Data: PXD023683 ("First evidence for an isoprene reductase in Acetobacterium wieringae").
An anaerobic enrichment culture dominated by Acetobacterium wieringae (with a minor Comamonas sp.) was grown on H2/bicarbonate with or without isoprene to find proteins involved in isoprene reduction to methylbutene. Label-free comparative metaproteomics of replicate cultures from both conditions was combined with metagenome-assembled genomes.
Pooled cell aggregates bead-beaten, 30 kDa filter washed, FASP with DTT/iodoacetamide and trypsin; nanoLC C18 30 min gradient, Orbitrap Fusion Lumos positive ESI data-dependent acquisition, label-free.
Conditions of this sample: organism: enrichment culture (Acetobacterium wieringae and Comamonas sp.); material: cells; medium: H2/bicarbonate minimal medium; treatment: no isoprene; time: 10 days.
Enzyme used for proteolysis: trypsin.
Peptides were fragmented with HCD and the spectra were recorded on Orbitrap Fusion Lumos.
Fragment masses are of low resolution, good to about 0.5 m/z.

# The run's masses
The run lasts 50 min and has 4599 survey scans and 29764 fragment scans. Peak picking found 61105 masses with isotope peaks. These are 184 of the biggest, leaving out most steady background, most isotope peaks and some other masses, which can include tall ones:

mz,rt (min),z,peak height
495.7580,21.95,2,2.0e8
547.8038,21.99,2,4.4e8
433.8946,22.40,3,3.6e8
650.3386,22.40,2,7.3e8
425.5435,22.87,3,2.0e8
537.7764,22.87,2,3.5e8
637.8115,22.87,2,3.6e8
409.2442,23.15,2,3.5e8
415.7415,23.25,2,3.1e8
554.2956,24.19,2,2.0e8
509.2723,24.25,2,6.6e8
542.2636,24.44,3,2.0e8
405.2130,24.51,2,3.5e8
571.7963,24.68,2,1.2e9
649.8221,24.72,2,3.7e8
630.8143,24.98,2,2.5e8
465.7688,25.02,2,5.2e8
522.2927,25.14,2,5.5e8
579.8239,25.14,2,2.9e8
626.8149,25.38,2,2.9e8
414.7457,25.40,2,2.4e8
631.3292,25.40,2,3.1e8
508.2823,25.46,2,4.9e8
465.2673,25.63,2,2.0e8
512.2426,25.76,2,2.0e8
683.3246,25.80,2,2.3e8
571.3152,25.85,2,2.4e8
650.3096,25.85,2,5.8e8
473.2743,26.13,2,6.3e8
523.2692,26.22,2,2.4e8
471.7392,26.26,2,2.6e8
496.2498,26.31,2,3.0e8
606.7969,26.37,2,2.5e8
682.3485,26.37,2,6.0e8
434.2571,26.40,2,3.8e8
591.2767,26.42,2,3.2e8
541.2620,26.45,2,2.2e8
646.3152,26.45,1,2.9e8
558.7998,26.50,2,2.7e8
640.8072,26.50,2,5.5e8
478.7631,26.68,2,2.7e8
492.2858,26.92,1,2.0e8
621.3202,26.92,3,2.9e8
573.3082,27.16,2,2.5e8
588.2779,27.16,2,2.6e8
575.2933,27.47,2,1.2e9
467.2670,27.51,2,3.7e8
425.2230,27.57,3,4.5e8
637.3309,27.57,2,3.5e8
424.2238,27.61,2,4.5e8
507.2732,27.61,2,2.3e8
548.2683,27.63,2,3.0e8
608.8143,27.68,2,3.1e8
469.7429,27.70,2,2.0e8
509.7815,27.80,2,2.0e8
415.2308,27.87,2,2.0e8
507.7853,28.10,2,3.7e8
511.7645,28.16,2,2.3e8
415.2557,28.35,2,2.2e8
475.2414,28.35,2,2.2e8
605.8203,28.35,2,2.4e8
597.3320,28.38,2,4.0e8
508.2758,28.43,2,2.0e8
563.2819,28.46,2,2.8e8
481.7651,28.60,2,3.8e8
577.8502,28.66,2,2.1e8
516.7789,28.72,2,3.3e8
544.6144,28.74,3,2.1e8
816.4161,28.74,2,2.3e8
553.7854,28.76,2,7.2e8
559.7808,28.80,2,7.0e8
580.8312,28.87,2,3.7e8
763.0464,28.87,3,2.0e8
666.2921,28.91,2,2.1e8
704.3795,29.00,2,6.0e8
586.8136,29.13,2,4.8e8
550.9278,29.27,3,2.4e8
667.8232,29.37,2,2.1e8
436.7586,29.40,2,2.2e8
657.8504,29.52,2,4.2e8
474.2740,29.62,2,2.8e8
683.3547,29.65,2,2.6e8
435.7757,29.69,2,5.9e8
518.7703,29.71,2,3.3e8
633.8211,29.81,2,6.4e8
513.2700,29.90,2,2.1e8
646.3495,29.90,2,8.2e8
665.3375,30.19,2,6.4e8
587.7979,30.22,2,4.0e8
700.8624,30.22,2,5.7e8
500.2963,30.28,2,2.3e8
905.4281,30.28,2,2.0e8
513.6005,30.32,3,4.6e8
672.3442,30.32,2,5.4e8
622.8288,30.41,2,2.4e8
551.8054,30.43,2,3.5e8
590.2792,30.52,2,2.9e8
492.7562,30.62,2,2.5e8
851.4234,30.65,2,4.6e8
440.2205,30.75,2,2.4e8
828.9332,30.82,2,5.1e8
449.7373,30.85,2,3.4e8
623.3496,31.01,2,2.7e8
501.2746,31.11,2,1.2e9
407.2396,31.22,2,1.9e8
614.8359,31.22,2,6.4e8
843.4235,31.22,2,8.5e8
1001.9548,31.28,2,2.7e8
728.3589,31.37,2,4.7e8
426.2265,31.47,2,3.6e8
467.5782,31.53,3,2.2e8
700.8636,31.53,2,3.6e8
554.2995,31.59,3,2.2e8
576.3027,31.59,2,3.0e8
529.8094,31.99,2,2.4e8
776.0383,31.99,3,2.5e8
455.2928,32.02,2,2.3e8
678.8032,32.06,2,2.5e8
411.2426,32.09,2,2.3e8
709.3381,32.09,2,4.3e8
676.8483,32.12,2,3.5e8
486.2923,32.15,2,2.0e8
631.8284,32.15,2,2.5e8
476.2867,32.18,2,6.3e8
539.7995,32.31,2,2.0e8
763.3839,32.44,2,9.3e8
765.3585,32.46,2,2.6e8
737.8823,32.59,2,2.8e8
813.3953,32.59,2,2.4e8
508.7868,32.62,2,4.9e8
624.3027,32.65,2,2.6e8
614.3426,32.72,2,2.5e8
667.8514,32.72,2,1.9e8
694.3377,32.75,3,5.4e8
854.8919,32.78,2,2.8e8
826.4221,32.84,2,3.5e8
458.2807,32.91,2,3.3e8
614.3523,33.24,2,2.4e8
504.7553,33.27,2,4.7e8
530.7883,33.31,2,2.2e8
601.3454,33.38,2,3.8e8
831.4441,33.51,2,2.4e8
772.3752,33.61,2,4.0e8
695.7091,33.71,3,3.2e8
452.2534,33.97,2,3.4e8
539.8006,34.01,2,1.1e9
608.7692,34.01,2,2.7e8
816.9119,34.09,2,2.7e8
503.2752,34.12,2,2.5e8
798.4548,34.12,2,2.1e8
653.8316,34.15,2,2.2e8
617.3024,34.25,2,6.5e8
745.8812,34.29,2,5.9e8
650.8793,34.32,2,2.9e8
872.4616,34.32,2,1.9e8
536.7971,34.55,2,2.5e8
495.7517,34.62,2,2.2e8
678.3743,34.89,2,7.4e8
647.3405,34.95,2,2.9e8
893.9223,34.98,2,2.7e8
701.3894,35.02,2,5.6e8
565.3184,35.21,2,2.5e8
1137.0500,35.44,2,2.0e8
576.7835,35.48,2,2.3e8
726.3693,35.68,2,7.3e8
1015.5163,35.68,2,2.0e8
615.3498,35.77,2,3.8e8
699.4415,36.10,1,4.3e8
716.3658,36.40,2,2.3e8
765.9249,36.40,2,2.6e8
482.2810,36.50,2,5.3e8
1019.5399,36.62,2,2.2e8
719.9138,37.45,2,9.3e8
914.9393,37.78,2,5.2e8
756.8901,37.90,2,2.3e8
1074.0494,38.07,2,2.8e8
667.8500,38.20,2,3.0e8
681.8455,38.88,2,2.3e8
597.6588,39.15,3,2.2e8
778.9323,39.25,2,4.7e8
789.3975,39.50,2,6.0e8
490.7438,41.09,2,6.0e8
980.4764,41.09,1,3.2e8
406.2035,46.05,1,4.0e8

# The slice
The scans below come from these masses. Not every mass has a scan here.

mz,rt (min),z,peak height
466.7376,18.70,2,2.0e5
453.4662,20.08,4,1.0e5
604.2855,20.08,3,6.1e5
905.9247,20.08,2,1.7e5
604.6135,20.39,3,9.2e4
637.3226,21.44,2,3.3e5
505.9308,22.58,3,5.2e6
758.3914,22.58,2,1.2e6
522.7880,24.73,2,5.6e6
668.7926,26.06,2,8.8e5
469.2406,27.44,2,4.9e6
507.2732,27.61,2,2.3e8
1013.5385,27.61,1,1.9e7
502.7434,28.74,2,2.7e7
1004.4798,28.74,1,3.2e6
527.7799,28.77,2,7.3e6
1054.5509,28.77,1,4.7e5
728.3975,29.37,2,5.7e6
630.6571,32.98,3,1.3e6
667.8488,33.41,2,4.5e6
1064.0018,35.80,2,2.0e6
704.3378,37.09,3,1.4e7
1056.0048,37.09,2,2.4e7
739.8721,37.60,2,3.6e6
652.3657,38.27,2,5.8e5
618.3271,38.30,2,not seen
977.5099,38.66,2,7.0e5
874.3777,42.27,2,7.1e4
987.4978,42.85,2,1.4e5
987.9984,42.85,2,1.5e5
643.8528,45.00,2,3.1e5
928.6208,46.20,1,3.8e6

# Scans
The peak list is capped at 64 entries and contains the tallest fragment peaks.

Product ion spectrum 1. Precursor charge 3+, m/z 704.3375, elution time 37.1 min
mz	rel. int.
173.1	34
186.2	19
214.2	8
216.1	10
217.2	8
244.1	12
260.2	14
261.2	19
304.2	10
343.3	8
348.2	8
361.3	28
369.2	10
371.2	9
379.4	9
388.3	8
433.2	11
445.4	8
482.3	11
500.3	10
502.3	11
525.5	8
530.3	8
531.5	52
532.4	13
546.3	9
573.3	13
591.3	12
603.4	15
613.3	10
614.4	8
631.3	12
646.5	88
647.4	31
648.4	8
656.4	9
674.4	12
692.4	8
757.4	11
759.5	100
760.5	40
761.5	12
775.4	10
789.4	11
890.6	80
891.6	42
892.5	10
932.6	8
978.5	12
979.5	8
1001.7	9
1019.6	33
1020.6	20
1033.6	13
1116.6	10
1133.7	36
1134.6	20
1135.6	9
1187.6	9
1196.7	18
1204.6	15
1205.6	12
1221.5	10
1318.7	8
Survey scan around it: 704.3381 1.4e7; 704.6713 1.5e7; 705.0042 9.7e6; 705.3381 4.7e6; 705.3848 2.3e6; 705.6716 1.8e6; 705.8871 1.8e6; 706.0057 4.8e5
Assignments: y2 +LK at 260.2; y3 +T at 361.3; y5 +GL at 531.5; y6 +D at 646.5; y7 +I at 759.5; y8 +M at 890.6; y9 +E at 1019.6; y10 +N at 1133.7; y11 +A at 1204.6; y12 +N at 1318.7; b2 +TA at 173.1; b3 +M at 304.2; b4 +E at 433.2; b6 +SA at 591.3; b7 +T at 692.4; b10 +TNA at 978.5; b12 +NE at 1221.5; y3-H2O at 343.3; y9-H2O at 1001.7; y10-NH3 at 1116.6; y11-NH3 at 1187.6; b5-H2O at 502.3; b6-H2O at 573.3; b7-H2O at 674.4; b8-H2O at 775.4; y5+i at 532.4; y6+i at 647.4; y7+i at 760.5; y8+i at 891.6; b10+i at 979.5; y9+i at 1020.6; y10+i at 1134.6; y11+i at 1205.6
ID: TAMESATTNANEMIDGLTLK
Confidence: very high

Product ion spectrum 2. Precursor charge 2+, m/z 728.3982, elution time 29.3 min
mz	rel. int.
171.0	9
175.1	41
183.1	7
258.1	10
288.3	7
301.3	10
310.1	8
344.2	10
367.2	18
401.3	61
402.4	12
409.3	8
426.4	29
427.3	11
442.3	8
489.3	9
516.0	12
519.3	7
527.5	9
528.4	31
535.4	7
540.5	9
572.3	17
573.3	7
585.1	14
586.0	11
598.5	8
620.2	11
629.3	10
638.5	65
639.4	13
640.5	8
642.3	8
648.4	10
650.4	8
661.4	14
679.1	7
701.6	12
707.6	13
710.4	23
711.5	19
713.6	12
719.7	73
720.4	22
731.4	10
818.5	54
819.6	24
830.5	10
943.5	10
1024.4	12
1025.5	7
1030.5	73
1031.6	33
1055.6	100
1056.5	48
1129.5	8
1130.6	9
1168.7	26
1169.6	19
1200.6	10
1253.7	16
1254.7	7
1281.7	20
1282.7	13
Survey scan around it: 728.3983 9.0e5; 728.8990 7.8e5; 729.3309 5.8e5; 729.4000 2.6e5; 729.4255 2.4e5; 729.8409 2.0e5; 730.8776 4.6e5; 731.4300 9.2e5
Assignments: y1 +R at 175.1; y2 +I at 288.3; y3 +I at 401.3; y6 +QSD at 731.4; y7 +S at 818.5; y9 +PD at 1030.5; y9(2+) at 516.0; y11(2+) +IR at 650.4; y12(2+) +G at 679.1; b4 at 426.4; b6 +PD at 638.5; b10 at 1055.6; b10(2+) at 528.4; b11 +I at 1168.7; b12 +I at 1281.7; b4-NH3 at 409.3; b10-H2O(2+) at 519.3; parent-H2O(2+) at 719.7; y3+i at 402.4; b4+i at 427.3; b6+i at 639.4; y7+i at 819.6; y9+i at 1031.6; b10+i at 1056.5
ID: VGIRPDSQSDIIR
Confidence: very high

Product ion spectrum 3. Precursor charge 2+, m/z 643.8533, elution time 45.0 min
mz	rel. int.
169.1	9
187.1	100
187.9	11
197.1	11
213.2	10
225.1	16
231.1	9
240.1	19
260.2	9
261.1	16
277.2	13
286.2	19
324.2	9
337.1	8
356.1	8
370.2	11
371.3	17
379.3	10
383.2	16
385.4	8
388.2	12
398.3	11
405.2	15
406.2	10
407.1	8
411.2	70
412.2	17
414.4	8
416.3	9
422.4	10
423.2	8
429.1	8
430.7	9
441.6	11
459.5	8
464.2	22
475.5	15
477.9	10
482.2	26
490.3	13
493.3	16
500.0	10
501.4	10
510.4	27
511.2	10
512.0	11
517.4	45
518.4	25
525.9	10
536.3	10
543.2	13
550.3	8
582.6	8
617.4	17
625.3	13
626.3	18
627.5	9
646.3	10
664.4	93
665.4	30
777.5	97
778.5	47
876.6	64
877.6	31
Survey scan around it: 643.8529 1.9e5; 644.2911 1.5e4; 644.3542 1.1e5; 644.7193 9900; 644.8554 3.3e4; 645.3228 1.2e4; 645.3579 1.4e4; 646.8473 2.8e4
Assignments: y2 +LK at 260.2; y3 +Q at 388.2; y4 +E at 517.4; y5 +F at 664.4; y6 +L at 777.5; y7 +V at 876.6; b2 +[Gln->pyro-Glu]-QL at 225.1; b4 +GE at 411.2; b5 +V at 510.4; y3-NH3 at 371.3; b5-NH3 at 493.3; a2 at 197.1; b4+i at 412.2; b5+i at 511.2; y5+i at 665.4; y6+i at 778.5; y7+i at 877.6
ID: [Gln->pyro-Glu]-QLGEVLFEQLK
Confidence: very high

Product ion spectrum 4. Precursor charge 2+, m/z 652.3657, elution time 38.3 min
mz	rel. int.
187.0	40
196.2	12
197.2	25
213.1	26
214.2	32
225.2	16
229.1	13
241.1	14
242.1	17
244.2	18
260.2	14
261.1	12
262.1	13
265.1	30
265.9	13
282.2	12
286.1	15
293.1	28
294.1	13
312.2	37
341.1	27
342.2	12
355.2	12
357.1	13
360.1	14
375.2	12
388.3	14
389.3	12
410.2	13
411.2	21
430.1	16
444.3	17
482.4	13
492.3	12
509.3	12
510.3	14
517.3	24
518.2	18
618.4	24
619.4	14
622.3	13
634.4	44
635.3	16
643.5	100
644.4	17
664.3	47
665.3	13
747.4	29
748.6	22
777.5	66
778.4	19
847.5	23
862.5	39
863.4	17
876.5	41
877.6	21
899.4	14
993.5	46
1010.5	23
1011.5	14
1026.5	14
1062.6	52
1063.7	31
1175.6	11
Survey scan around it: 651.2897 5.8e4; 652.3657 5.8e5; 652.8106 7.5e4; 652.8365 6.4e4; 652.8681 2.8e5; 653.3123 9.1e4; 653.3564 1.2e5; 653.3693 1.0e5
Compared with scan 3, the neutral mass is about 17.02 Da heavier. The peaks in common include scan 3's y2, y3, y4, y5, y6 and y7. Shifted by that mass: scan 3's b2 to 242.1.
Assignments: y2 +LK at 260.2; y3 +Q at 388.3; y4 +E at 517.3; y5 +F at 664.3; y6 +L at 777.5; y7 +V at 876.5; y9 +GE at 1062.6; y10 +L at 1175.6; b2 +QL at 242.1; b2-NH3 at 225.2; b3-NH3 at 282.2; b4-H2O at 410.2; b4-NH3 at 411.2; b5-H2O at 509.3; b5-NH3 at 510.3; b6-H2O at 622.3; b9-H2O at 1026.5; a2 at 214.2; parent-H2O(2+) at 643.5; y5+i at 665.3; y6+i at 778.4; y7+i at 877.6; y9+i at 1063.7
ID: QLGEVLFEQLK
Confidence: very high

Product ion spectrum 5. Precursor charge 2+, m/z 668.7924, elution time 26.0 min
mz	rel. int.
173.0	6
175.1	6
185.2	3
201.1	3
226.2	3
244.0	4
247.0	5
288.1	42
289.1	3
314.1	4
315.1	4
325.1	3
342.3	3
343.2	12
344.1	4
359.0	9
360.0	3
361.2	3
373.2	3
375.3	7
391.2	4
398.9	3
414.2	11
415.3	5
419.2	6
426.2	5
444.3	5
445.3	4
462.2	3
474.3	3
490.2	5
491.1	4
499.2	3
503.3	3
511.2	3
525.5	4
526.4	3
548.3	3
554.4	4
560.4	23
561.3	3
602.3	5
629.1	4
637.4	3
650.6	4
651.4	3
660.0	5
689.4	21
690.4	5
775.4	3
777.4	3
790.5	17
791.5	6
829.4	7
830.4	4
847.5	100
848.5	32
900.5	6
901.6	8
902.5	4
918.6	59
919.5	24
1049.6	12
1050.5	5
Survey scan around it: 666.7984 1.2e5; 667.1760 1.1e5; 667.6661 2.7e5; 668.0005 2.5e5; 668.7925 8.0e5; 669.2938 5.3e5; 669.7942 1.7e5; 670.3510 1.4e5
Assignments: y1 +R at 175.1; y3 +SL at 375.3; y4 +Q at 503.3; y5 +G at 560.4; y6 +E at 689.4; y7 +T at 790.5; y8 +G at 847.5; y9 +A at 918.6; y10 +M at 1049.6; b3 +N[Deamidated]GD at 288.1; b4 +M at 419.2; b5 +A at 490.2; b8 +GTE at 777.4; y8-H2O at 829.4; y9-H2O at 900.5; y9-NH3 at 901.6; a4 at 391.2; a5 at 462.2; y5+i at 561.3; y6+i at 690.4; y7+i at 791.5; y8-H2O+i at 830.4; y8+i at 848.5; y9-NH3+i at 902.5; y9+i at 919.5; y10+i at 1050.5
ID: N[Deamidated]GDMAGTEGQSLR
Confidence: very high

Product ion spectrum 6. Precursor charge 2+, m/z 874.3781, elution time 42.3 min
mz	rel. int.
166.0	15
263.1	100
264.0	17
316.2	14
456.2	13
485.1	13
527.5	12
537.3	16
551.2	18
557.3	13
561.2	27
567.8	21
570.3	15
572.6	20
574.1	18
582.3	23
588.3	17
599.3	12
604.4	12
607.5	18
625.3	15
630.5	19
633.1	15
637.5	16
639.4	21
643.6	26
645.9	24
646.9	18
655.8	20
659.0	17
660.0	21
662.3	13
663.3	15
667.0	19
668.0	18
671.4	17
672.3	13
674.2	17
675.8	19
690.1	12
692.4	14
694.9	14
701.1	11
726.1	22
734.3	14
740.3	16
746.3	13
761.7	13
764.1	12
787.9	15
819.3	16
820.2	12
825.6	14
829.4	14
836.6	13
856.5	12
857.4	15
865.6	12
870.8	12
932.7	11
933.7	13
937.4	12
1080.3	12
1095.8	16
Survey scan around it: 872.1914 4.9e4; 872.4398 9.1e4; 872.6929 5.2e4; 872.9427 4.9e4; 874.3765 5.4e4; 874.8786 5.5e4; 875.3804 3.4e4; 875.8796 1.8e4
Assignments: nothing assigned
ID: unknown

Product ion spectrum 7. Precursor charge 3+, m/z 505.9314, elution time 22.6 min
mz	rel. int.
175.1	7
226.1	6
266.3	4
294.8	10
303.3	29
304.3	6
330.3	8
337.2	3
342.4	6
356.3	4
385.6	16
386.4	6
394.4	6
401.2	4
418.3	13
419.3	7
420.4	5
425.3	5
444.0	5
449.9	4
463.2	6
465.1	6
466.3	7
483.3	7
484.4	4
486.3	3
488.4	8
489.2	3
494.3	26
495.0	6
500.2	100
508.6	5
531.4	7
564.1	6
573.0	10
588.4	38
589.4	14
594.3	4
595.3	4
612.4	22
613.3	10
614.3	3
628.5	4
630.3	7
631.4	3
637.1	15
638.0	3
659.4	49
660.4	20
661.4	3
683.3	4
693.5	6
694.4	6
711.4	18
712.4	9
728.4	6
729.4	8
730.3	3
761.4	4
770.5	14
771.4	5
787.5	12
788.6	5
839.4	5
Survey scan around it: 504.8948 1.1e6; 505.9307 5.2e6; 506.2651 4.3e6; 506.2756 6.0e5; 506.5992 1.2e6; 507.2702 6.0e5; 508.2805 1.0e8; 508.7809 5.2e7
Assignments: y1 +R at 175.1; y2 +K at 303.3; y3 +D at 418.3; y4 +L at 531.4; y5 +G at 588.4; y5(2+) at 294.8; y6 +A at 659.4; y6(2+) at 330.3; y7 +Q at 787.5; y7(2+) at 394.4; y8(2+) +V at 444.0; y10(2+) +EE at 573.0; y11(2+) +K at 637.1; b5 at 630.3; b6 +V at 729.4; y7-NH3 at 770.5; b2-H2O at 226.1; b4-H2O at 483.3; b5-H2O at 612.4; b6-H2O at 711.4; b7-H2O at 839.4; parent-H2O(3+) at 500.2; y5+i at 589.4; b5+i at 631.4; y6+i at 660.4; b6-H2O+i at 712.4; b6+i at 730.3; y7-NH3+i at 771.4; y7+i at 788.6
ID: ENKEEVQAGLDKR
Confidence: very high

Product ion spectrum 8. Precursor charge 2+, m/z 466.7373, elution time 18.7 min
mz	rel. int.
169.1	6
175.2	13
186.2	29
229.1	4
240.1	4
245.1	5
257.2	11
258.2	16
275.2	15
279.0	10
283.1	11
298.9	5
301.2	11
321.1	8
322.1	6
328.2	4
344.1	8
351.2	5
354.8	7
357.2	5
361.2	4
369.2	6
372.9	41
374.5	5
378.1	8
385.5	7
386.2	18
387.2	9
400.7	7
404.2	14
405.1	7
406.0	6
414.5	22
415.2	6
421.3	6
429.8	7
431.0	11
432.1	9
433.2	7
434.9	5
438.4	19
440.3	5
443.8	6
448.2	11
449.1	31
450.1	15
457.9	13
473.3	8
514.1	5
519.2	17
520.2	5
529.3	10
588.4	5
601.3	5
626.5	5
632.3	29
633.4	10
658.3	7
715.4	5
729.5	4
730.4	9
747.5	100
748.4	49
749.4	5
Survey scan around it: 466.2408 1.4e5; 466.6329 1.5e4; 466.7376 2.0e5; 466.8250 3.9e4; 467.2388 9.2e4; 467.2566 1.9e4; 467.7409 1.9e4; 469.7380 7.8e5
Assignments: y2 +QK at 275.2; y3 +E at 404.2; y4 +D at 519.2; y5 +L at 632.3; y6 +D at 747.5; y7(2+) +K at 438.4; b2 +GK at 186.2; b3 +D at 301.2; b5 +LD at 529.3; b6 +E at 658.3; y2-H2O at 257.2; y2-NH3 at 258.2; y3-H2O at 386.2; y6-H2O at 729.5; y6-NH3 at 730.4; b2-NH3 at 169.1; b3-H2O at 283.1; parent-H2O(2+) at 457.9; y4+i at 520.2; y5+i at 633.4; y6+i at 748.4
ID: GKDLDEQK
Confidence: very high

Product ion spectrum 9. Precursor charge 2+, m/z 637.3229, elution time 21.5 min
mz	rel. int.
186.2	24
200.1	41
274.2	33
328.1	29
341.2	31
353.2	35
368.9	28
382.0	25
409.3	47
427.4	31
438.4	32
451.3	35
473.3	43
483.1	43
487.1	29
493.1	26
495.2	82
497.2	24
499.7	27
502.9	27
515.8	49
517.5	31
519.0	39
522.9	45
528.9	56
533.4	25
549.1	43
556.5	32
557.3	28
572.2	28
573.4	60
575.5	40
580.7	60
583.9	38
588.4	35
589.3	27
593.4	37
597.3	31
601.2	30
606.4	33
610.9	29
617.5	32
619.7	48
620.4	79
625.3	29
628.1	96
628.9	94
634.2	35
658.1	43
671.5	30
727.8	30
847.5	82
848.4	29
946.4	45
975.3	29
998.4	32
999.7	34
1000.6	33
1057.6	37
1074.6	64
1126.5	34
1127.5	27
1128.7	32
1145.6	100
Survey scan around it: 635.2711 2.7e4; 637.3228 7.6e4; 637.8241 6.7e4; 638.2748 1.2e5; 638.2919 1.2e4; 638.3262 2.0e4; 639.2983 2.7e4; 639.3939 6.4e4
Assignments: y6 at 634.2; y8 +NV at 847.5; y9 +V at 946.4; y10 +Q at 1074.6; y11 +A at 1145.6; y11(2+) at 573.4; b2 +KA at 200.1; b3 +Q at 328.1; b4 +V at 427.4; b4-H2O at 409.3; parent-H2O(2+) at 628.1; y8+i at 848.4
ID: KAQVNVDDGAEK
Confidence: high

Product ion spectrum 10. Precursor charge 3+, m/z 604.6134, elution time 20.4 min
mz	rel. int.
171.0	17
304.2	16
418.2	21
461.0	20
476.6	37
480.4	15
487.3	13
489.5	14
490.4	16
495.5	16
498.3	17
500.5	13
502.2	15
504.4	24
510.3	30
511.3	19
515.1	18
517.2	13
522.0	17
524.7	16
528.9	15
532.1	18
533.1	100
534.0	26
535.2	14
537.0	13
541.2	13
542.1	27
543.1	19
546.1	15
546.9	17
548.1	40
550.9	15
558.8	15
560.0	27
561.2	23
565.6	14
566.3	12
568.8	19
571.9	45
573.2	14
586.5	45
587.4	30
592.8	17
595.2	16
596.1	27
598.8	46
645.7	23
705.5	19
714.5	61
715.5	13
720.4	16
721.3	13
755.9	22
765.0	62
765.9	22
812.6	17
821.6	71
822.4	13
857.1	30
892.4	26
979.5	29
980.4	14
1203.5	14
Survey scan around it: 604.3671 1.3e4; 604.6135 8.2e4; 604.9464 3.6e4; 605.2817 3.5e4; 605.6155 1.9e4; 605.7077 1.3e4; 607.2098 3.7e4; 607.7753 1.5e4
Assignments: y2 +ER at 304.2; y3 +N at 418.2; y4 +N[Deamidated] at 533.1; y8 at 892.4; y9 +S at 979.5; y9(2+) at 490.4; y10(2+) +H at 558.8; y11 +S at 1203.5; y12(2+) +S at 645.7; y13(2+) +H at 714.5; y13(3+) at 476.6; y14(2+) +T at 765.0; y15(2+) +L at 821.6; y15(3+) at 548.1; y16(2+) +A at 857.1; y16(3+) at 571.9; b2 +VA at 171.0; b9(2+) at 461.0; b10(2+) +G at 489.5; y4-H2O at 515.1; b10-H2O(2+) at 480.4; parent-H2O(3+) at 598.8; y4+i at 534.0; y9+i at 980.4
ID: VALTHSSHSGNSTN[Deamidated]NER
Confidence: low
Alternative assignments: VALTHSSHSGN[Deamidated]STNNER [very low]; VALTHSSHSGNSTNN[Deamidated]ER [very low]
Same sequence; the site is what is uncertain.

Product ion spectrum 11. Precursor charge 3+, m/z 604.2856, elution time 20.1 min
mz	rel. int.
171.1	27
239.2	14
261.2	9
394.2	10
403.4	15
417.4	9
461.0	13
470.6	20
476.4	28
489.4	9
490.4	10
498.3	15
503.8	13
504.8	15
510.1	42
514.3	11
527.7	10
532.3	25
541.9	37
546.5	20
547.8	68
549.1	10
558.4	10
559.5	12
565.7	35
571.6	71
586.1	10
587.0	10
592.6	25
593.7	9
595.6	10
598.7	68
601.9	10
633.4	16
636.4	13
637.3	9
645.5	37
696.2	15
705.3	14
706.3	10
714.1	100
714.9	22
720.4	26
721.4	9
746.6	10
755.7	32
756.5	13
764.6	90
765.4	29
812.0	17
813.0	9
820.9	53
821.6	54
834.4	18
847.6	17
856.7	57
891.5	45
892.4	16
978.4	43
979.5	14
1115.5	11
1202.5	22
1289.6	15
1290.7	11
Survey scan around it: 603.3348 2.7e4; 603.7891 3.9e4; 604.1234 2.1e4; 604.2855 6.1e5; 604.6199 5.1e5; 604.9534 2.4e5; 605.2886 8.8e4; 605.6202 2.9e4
Assignments: y4 at 532.3; y5 +T at 633.4; y6 +S at 720.4; y7 +N at 834.4; y8 +G at 891.5; y9 +S at 978.4; y10 +H at 1115.5; y10(2+) at 558.4; y11 +S at 1202.5; y11(2+) at 601.9; y12 +S at 1289.6; y12(2+) at 645.5; y13(2+) +H at 714.1; y13(3+) at 476.4; y14(2+) +T at 764.6; y14(3+) at 510.1; y15(2+) +L at 820.9; y15(3+) at 547.8; y16(2+) +A at 856.7; y16(3+) at 571.6; b2 +VA at 171.1; b7 at 696.2; b8(2+) +H at 417.4; b9(2+) +S at 461.0; b10(2+) +G at 489.4; y4-H2O at 514.3; y12-H2O(2+) at 636.4; y15-H2O(2+) at 812.0; y16-H2O(2+) at 847.6; b11(2+) or b16(3+) at 546.5; parent-H2O(3+) at 598.7; y6+i at 721.4; y8+i at 892.4; y9+i at 979.5; y12+i at 1290.7
ID: VALTHSSHSGNSTNNER
Confidence: very high

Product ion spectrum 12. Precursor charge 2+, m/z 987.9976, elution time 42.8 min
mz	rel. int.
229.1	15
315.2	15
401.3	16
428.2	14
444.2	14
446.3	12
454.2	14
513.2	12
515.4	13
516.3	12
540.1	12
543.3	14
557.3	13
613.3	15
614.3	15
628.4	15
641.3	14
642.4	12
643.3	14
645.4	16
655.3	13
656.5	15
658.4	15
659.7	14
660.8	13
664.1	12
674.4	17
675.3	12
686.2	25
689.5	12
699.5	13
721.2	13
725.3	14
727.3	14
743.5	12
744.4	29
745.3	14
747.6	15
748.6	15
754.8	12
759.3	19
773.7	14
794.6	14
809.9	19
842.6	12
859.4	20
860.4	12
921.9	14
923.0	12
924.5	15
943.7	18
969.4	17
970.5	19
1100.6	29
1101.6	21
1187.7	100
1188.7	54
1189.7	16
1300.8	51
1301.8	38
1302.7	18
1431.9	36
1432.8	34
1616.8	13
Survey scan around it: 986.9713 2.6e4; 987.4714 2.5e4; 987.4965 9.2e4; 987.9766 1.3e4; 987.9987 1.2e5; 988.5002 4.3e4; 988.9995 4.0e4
Assignments: y3 +ILR at 401.3; y5 +ED at 645.4; y6 +V at 744.4; y7 +D at 859.4; y9 +IQ at 1100.6; y10 +S at 1187.7; y11 +L at 1300.8; y12 +M at 1431.9; y14 +GQ at 1616.8; b2 +VE at 229.1; b5 +EGQ at 543.3; b6 +M at 674.4; y5-NH3 at 628.4; a5 at 515.4; a7 at 759.3; b9-H2O or y8-H2O at 969.4; b9-NH3 or y8-NH3 at 970.5; y6+i at 745.3; y7+i at 860.4; y9+i at 1101.6; y10+i at 1188.7; y11+i at 1301.8; y12+i at 1432.8
ID: VEEGQMLSIQDVEDILR picked at isotope +1
Confidence: very high

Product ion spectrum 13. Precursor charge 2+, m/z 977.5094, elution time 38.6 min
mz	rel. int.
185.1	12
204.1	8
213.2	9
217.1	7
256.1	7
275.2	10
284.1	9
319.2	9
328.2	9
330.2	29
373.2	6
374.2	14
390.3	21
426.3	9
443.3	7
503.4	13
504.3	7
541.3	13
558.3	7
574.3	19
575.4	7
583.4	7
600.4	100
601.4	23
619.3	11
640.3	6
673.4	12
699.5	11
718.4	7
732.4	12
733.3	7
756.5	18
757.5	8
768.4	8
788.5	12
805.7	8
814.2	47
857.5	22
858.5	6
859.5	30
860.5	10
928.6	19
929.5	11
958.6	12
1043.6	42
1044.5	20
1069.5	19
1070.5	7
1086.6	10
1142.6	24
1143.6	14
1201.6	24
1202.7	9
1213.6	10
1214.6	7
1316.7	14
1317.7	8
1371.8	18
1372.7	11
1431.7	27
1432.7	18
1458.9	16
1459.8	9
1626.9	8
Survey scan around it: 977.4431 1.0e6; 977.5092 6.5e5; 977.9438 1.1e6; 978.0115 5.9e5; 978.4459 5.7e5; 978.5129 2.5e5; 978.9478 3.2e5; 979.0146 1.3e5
Assignments: y2 +GK at 204.1; y3 +D at 319.2; y4 +A at 390.3; y5 +I at 503.4; y6 +A at 574.3; y7 +V at 673.4; y8 +D at 788.5; y9 +A at 859.5; y10 +V at 958.6; y11 +Q at 1086.6; y12 +D at 1201.6; y14 +GL at 1371.8; y15 +S at 1458.9; y17 +PA at 1626.9; y17(2+) at 814.2; b2 +VI at 213.2; b3 +D at 328.2; b6 +PAS at 583.4; b7 +G at 640.3; y4-NH3 at 373.2; y16-H2O(2+) at 756.5; a2 at 185.1; y6+i at 575.4; y9+i at 860.5; y12+i at 1202.7; y14+i at 1372.7; y15+i at 1459.8
ID: VIDPASGLDQVADVAIADGK
Confidence: very high

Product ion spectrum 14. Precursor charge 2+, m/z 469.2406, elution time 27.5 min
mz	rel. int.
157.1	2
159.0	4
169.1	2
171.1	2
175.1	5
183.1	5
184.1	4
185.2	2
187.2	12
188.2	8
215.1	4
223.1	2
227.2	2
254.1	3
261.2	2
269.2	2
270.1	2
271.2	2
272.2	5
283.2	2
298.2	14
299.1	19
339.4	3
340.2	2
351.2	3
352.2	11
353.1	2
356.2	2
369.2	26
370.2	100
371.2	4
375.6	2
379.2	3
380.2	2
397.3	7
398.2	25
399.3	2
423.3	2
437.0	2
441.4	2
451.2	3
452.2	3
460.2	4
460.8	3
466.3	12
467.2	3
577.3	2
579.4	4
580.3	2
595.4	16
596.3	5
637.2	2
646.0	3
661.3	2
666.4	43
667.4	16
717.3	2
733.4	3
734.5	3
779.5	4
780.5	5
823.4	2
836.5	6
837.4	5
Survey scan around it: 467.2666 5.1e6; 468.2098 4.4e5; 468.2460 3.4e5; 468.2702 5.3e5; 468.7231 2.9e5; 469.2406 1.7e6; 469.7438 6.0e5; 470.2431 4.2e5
Assignments: y1 +R at 175.1; y3 +GF at 379.2; y4 +S at 466.3; y5 +E at 595.4; y5(2+) at 298.2; y6 +A at 666.4; y7 +I at 779.5; y8 +G at 836.5; b2 +TG at 159.0; b3 +I at 272.2; y5-H2O at 577.3; b3-H2O at 254.1; y4+i at 467.2; y5+i at 596.3; y6+i at 667.4
ID: TGIAESGFR
Confidence: very high

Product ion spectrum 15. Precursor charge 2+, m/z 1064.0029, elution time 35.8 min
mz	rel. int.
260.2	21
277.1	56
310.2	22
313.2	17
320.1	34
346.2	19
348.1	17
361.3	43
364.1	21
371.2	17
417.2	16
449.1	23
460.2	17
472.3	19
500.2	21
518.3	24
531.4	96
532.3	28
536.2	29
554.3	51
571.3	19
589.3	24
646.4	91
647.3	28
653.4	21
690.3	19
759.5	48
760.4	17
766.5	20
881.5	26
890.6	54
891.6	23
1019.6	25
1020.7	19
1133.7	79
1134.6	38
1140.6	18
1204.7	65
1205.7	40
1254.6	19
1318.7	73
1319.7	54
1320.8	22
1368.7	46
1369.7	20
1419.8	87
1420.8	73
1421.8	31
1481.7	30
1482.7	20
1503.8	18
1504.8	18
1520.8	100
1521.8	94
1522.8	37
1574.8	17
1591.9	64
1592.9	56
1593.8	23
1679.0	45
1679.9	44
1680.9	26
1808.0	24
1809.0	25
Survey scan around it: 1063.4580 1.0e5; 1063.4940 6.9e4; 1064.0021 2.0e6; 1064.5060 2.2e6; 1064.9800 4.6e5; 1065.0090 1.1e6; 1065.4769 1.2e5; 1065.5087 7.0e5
Compared with scan 1, this peptide measures about 16.00 Da heavier. Recurring here: that scan's y5, y6, y7, y8, y9, y10, y11 and y12. Moved by the same mass: scan 1's b3 to 320.1, b4 to 449.1.
Assignments: y2 +LK at 260.2; y3 +T at 361.3; y5 +GL at 531.4; y6 +D at 646.4; y7 +I at 759.5; y8 +M at 890.6; y9 +E at 1019.6; y10 +N at 1133.7; y11 +A at 1204.7; y12 +N at 1318.7; y13 +T at 1419.8; y14 +T at 1520.8; y15 +A at 1591.9; y16 +S at 1679.0; y17 +E at 1808.0; b3 +TAM[Oxidation] at 320.1; b4 +E at 449.1; b5 +S at 536.2; b13 at 1368.7; b14 +I at 1481.7; y14-NH3 at 1503.8; y15-NH3 at 1574.8; b5-H2O at 518.3; b6-H2O at 589.3; b7-H2O at 690.3; y5+i at 532.3; y6+i at 647.3; y7+i at 760.4; y8+i at 891.6; y9+i at 1020.7; y10+i at 1134.6; y11+i at 1205.7; y12+i at 1319.7; b13+i at 1369.7; y13+i at 1420.8; b14+i at 1482.7; y14-NH3+i at 1504.8; y14+i at 1521.8; y15+i at 1592.9; y16+i at 1679.9; y17+i at 1809.0
ID: TAM[Oxidation]ESATTNANEMIDGLTLK
Confidence: very high

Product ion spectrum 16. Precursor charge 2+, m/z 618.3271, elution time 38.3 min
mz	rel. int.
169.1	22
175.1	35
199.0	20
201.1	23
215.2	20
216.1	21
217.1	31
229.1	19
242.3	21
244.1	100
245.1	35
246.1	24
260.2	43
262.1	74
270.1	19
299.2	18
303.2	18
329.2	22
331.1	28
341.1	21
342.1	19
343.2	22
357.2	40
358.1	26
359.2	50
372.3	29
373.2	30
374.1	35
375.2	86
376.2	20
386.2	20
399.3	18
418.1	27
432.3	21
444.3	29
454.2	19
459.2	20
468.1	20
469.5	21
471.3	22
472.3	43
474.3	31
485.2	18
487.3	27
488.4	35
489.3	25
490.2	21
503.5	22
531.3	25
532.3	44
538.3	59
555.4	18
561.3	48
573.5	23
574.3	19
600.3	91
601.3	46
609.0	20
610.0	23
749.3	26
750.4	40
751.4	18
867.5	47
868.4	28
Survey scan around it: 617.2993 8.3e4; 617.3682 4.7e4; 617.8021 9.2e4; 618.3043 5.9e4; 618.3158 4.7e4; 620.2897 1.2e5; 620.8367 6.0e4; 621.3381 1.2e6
Assignments: y1 +R at 175.1; y2 +S at 262.1; y4 +IL at 488.4; b2 +MQ at 260.2; b3-H2O at 357.2; b4-NH3 at 471.3; b3 or y3 at 375.2
ID: MQDLLM[Oxidation]ILSR
Confidence: high
Alternative assignments: M[Oxidation]QDLLMILSR [very low]
Same sequence; the site is what is uncertain.

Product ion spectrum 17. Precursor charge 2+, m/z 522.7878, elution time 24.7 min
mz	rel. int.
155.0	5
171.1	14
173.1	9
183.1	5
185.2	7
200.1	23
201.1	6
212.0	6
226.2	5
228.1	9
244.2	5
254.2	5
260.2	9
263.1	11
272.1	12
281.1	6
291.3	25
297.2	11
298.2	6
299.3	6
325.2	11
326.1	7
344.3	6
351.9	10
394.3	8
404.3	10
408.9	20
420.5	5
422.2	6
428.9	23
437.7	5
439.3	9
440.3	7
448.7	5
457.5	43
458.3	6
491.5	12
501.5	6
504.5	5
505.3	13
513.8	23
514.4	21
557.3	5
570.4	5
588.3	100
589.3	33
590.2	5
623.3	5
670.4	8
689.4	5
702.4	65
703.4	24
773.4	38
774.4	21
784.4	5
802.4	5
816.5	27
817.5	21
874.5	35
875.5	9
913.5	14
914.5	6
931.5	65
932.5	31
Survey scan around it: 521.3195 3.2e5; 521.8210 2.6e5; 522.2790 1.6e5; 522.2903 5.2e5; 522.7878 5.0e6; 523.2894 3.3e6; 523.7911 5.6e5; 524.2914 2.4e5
Assignments: y3 +GSK at 291.3; y4 +I at 404.3; y6 +PS at 588.3; y7 +N at 702.4; y7(2+) at 351.9; y8 +A at 773.4; y9 +T at 874.5; y9(2+) at 437.7; y10 +G at 931.5; b2 +LG at 171.1; b3 +T at 272.1; y6-H2O at 570.4; y9-H2O(2+) at 428.9; y10-H2O at 913.5; b3-H2O at 254.2; b4-H2O at 325.2; b5-H2O at 439.3; b7-H2O at 623.3; a3 at 244.2; parent-H2O(2+) at 513.8; y6+i at 589.3; y7+i at 703.4; y8+i at 774.4; y9+i at 875.5; y10+i at 932.5
ID: LGTANPSIGSK
Confidence: very high

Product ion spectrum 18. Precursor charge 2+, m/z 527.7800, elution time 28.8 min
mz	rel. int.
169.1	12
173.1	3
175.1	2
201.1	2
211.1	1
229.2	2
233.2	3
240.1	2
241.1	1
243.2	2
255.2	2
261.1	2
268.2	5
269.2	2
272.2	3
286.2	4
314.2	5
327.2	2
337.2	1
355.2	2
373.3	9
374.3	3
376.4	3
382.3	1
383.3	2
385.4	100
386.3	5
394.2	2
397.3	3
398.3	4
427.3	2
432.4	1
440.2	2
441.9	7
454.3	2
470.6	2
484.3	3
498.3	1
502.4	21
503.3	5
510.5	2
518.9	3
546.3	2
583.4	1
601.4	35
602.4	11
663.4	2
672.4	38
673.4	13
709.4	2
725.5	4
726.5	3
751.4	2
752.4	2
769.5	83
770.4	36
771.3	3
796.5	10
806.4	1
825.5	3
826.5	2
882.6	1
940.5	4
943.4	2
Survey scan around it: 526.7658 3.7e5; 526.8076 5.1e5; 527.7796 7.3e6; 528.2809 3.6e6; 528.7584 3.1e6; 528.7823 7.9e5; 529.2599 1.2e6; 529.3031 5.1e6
Assignments: y1 +R at 175.1; y2 +P at 272.2; y3 +T at 373.3; y4 +E at 502.4; y5 +V at 601.4; y6 +A at 672.4; y7 +P at 769.5; y7(2+) at 385.4; y8(2+) +L at 441.9; b2 +GD at 173.1; b3 +L at 286.2; b4 +P at 383.3; b5 +A at 454.3; y4-H2O at 484.3; b3-H2O at 268.2; parent-H2O(2+) at 518.9; y3+i at 374.3; y4+i at 503.3; y5+i at 602.4; y6+i at 673.4; y7+i at 770.4
ID: GDLPAVETPR
Confidence: very high

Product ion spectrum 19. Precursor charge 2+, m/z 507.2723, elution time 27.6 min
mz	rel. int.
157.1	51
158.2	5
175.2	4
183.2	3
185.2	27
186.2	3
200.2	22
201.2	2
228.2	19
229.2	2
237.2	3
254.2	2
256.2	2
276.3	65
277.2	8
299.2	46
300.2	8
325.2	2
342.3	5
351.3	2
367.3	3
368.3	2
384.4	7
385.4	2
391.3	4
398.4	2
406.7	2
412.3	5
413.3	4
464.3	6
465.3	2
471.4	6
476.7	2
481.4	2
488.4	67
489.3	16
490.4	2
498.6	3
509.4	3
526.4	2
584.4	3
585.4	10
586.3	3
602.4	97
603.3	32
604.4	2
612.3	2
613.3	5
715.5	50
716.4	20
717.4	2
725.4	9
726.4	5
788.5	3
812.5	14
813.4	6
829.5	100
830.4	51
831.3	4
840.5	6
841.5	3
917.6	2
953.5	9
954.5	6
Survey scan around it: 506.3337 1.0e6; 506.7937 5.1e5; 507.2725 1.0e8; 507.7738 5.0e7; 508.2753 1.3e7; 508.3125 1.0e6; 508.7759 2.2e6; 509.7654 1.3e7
Assignments: y1 +R at 175.2; y2 +T at 276.3; y3 +D at 391.3; y4 +P at 488.4; y5 +N at 602.4; y6 +I at 715.5; y7 +N at 829.5; b2 +AL at 185.2; b3 +N at 299.2; b4 +I at 412.3; b5 +N at 526.4; y4-NH3 at 471.4; y5-H2O at 584.4; y5-NH3 at 585.4; y7-NH3 at 812.5; b5-NH3 at 509.4; a2 at 157.1; a4 at 384.4; y4+i at 489.3; y5-NH3+i at 586.3; y5+i at 603.3; y6+i at 716.4; y7-NH3+i at 813.4; y7+i at 830.4
ID: ALNINPDTR
Confidence: very high

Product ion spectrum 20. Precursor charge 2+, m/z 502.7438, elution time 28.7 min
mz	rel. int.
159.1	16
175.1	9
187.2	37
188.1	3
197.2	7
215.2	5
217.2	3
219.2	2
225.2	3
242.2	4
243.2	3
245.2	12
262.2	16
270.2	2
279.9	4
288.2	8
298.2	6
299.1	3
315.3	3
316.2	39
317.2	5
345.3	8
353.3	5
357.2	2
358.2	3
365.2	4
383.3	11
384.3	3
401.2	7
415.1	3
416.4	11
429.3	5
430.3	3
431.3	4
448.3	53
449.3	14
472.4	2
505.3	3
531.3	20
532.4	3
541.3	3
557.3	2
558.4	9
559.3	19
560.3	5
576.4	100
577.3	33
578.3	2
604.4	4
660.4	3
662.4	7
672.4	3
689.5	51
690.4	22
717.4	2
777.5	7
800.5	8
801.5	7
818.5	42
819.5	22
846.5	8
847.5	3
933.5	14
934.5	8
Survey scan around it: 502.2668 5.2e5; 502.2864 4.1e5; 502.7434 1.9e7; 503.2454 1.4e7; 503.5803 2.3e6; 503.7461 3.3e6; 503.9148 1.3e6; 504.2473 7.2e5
Assignments: y1 +R at 175.1; y2 +S at 262.2; y3 +W at 448.3; y4 +Q at 576.4; y5 +I at 689.5; y5(2+) at 345.3; y6 +E at 818.5; y7 +D at 933.5; b2 +AD at 187.2; b3 +E at 316.2; b4 +I at 429.3; b5 +Q at 557.3; y2-NH3 at 245.2; y3-NH3 at 431.3; y4-H2O at 558.4; y4-NH3 at 559.3; y5-NH3 at 672.4; y6-H2O at 800.5; b3-H2O at 298.2; a3 at 288.2; y3+i at 449.3; y4-NH3+i at 560.3; y4+i at 577.3; y5+i at 690.4; y6+i at 819.5; y7+i at 934.5
ID: ADEIQWSR
Confidence: very high

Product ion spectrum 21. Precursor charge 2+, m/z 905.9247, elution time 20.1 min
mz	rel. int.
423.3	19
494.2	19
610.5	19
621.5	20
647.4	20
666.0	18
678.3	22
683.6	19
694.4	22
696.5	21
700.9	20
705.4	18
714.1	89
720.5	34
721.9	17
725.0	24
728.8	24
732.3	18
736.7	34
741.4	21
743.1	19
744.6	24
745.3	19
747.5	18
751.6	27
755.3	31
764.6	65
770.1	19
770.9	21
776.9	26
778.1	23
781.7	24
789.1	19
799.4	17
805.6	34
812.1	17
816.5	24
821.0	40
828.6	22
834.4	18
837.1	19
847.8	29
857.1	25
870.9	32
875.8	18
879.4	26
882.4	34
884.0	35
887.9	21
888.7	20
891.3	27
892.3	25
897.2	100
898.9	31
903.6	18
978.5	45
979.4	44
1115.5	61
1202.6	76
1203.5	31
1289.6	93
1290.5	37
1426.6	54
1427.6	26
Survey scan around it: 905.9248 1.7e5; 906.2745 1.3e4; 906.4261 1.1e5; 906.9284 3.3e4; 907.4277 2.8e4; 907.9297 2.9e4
The same neutral mass as scan 11, at another charge and at about the same time. The peaks in common include scan 11's y8, y9, y10, y11, y12, y13(2+), y14(2+) and y15(2+).
Assignments: y6 at 720.5; y7 +N at 834.4; y8 +G at 891.3; y9 +S at 978.5; y10 +H at 1115.5; y11 +S at 1202.6; y12 +S at 1289.6; y13 +H at 1426.6; y13(2+) at 714.1; y14(2+) +T at 764.6; y15(2+) +L at 821.0; b7 at 696.5; b7-H2O at 678.3; parent-H2O(2+) at 897.2; y11+i at 1203.5; y12+i at 1290.5; y13+i at 1427.6
ID: VALTHSSHSGNSTNNER
Confidence: very high

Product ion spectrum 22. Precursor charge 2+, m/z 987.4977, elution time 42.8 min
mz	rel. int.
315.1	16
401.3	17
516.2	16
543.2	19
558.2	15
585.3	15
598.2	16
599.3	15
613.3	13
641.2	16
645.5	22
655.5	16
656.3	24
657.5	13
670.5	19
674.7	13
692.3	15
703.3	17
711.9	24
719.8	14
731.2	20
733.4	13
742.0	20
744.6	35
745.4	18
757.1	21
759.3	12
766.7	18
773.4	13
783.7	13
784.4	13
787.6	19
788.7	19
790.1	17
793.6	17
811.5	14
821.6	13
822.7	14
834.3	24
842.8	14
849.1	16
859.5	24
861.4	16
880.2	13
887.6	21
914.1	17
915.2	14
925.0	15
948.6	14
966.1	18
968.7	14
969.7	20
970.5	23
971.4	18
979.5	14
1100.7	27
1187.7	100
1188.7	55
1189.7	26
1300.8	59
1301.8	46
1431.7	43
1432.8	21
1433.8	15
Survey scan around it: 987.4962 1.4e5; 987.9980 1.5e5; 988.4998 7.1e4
Assignments: y3 +ILR at 401.3; y4 +D at 516.2; y5 +E at 645.5; y6 +V at 744.6; y7 +D at 859.5; y9 +IQ at 1100.7; y10 +S at 1187.7; y11 +L at 1300.8; y12 +M at 1431.7; b5 at 543.2; b6-H2O at 656.3; b9-NH3 or y8-NH3 at 970.5; b6-H2O+i at 657.5; y6+i at 745.4; y10+i at 1188.7; y11+i at 1301.8; y12+i at 1432.8
ID: VEEGQMLSIQDVEDILR
Confidence: very high

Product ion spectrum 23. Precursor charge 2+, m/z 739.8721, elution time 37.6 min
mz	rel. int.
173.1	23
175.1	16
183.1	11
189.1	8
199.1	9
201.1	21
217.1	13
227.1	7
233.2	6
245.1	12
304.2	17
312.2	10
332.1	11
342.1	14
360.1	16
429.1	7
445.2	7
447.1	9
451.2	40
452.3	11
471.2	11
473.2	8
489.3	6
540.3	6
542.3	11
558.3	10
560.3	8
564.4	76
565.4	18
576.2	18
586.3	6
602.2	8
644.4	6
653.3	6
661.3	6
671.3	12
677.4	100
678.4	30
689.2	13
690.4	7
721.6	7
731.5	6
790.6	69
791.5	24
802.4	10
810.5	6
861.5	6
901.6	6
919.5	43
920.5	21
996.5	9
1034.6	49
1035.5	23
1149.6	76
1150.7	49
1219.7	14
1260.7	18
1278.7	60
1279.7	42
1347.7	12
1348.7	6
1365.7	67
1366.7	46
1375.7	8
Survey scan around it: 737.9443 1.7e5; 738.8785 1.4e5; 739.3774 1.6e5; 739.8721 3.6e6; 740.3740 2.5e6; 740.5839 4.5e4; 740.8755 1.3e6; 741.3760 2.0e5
Assignments: y1 +R at 175.1; y2 +E at 304.2; y3 +F at 451.2; y4 +L at 564.4; y5 +I at 677.4; y6 +I at 790.6; y7 +E at 919.5; y8 +D at 1034.6; y9 +D at 1149.6; y10 +E at 1278.7; y11 +S at 1365.7; b2 +LS at 201.1; b4 +ED at 445.2; b5 +D at 560.3; b6 +E at 689.2; b7 +I at 802.4; y7-H2O at 901.6; y10-H2O at 1260.7; y11-H2O at 1347.7; b2-H2O at 183.1; b3-H2O at 312.2; b5-H2O at 542.3; b6-H2O at 671.3; a2 at 173.1; a6 at 661.3; y3+i at 452.3; y4+i at 565.4; y5+i at 678.4; b6+i at 690.4; y6+i at 791.5; y7+i at 920.5; y8+i at 1035.5; y9+i at 1150.7; y10+i at 1279.7; y11+i at 1366.7
ID: LSEDDEIILFER
Confidence: very high

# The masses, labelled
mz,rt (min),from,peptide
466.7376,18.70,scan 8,GKDLDEQK
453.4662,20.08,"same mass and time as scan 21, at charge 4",VALTHSSHSGNSTNNER
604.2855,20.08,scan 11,VALTHSSHSGNSTNNER
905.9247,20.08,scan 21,VALTHSSHSGNSTNNER
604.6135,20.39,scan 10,VALTHSSHSGNSTN[Deamidated]NER (site uncertain)
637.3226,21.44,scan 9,KAQVNVDDGAEK
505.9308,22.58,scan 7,ENKEEVQAGLDKR
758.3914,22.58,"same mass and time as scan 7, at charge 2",ENKEEVQAGLDKR
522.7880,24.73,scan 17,LGTANPSIGSK
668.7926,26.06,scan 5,N[Deamidated]GDMAGTEGQSLR
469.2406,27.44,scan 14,TGIAESGFR
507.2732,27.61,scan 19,ALNINPDTR
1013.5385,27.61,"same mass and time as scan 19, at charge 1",ALNINPDTR
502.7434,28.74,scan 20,ADEIQWSR
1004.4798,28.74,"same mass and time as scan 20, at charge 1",ADEIQWSR
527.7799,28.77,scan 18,GDLPAVETPR
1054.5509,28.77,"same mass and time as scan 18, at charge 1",GDLPAVETPR
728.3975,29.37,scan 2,VGIRPDSQSDIIR
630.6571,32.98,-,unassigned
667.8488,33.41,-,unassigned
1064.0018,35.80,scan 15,TAM[Oxidation]ESATTNANEMIDGLTLK
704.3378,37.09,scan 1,TAMESATTNANEMIDGLTLK
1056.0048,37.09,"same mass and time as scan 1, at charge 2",TAMESATTNANEMIDGLTLK
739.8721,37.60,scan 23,LSEDDEIILFER
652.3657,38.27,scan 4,QLGEVLFEQLK
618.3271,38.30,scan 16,MQDLLM[Oxidation]ILSR (site uncertain)
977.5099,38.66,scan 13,VIDPASGLDQVADVAIADGK
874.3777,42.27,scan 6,unassigned
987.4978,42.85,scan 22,VEEGQMLSIQDVEDILR
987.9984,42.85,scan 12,VEEGQMLSIQDVEDILR picked at isotope +1
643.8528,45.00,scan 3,[Gln->pyro-Glu]-QLGEVLFEQLK
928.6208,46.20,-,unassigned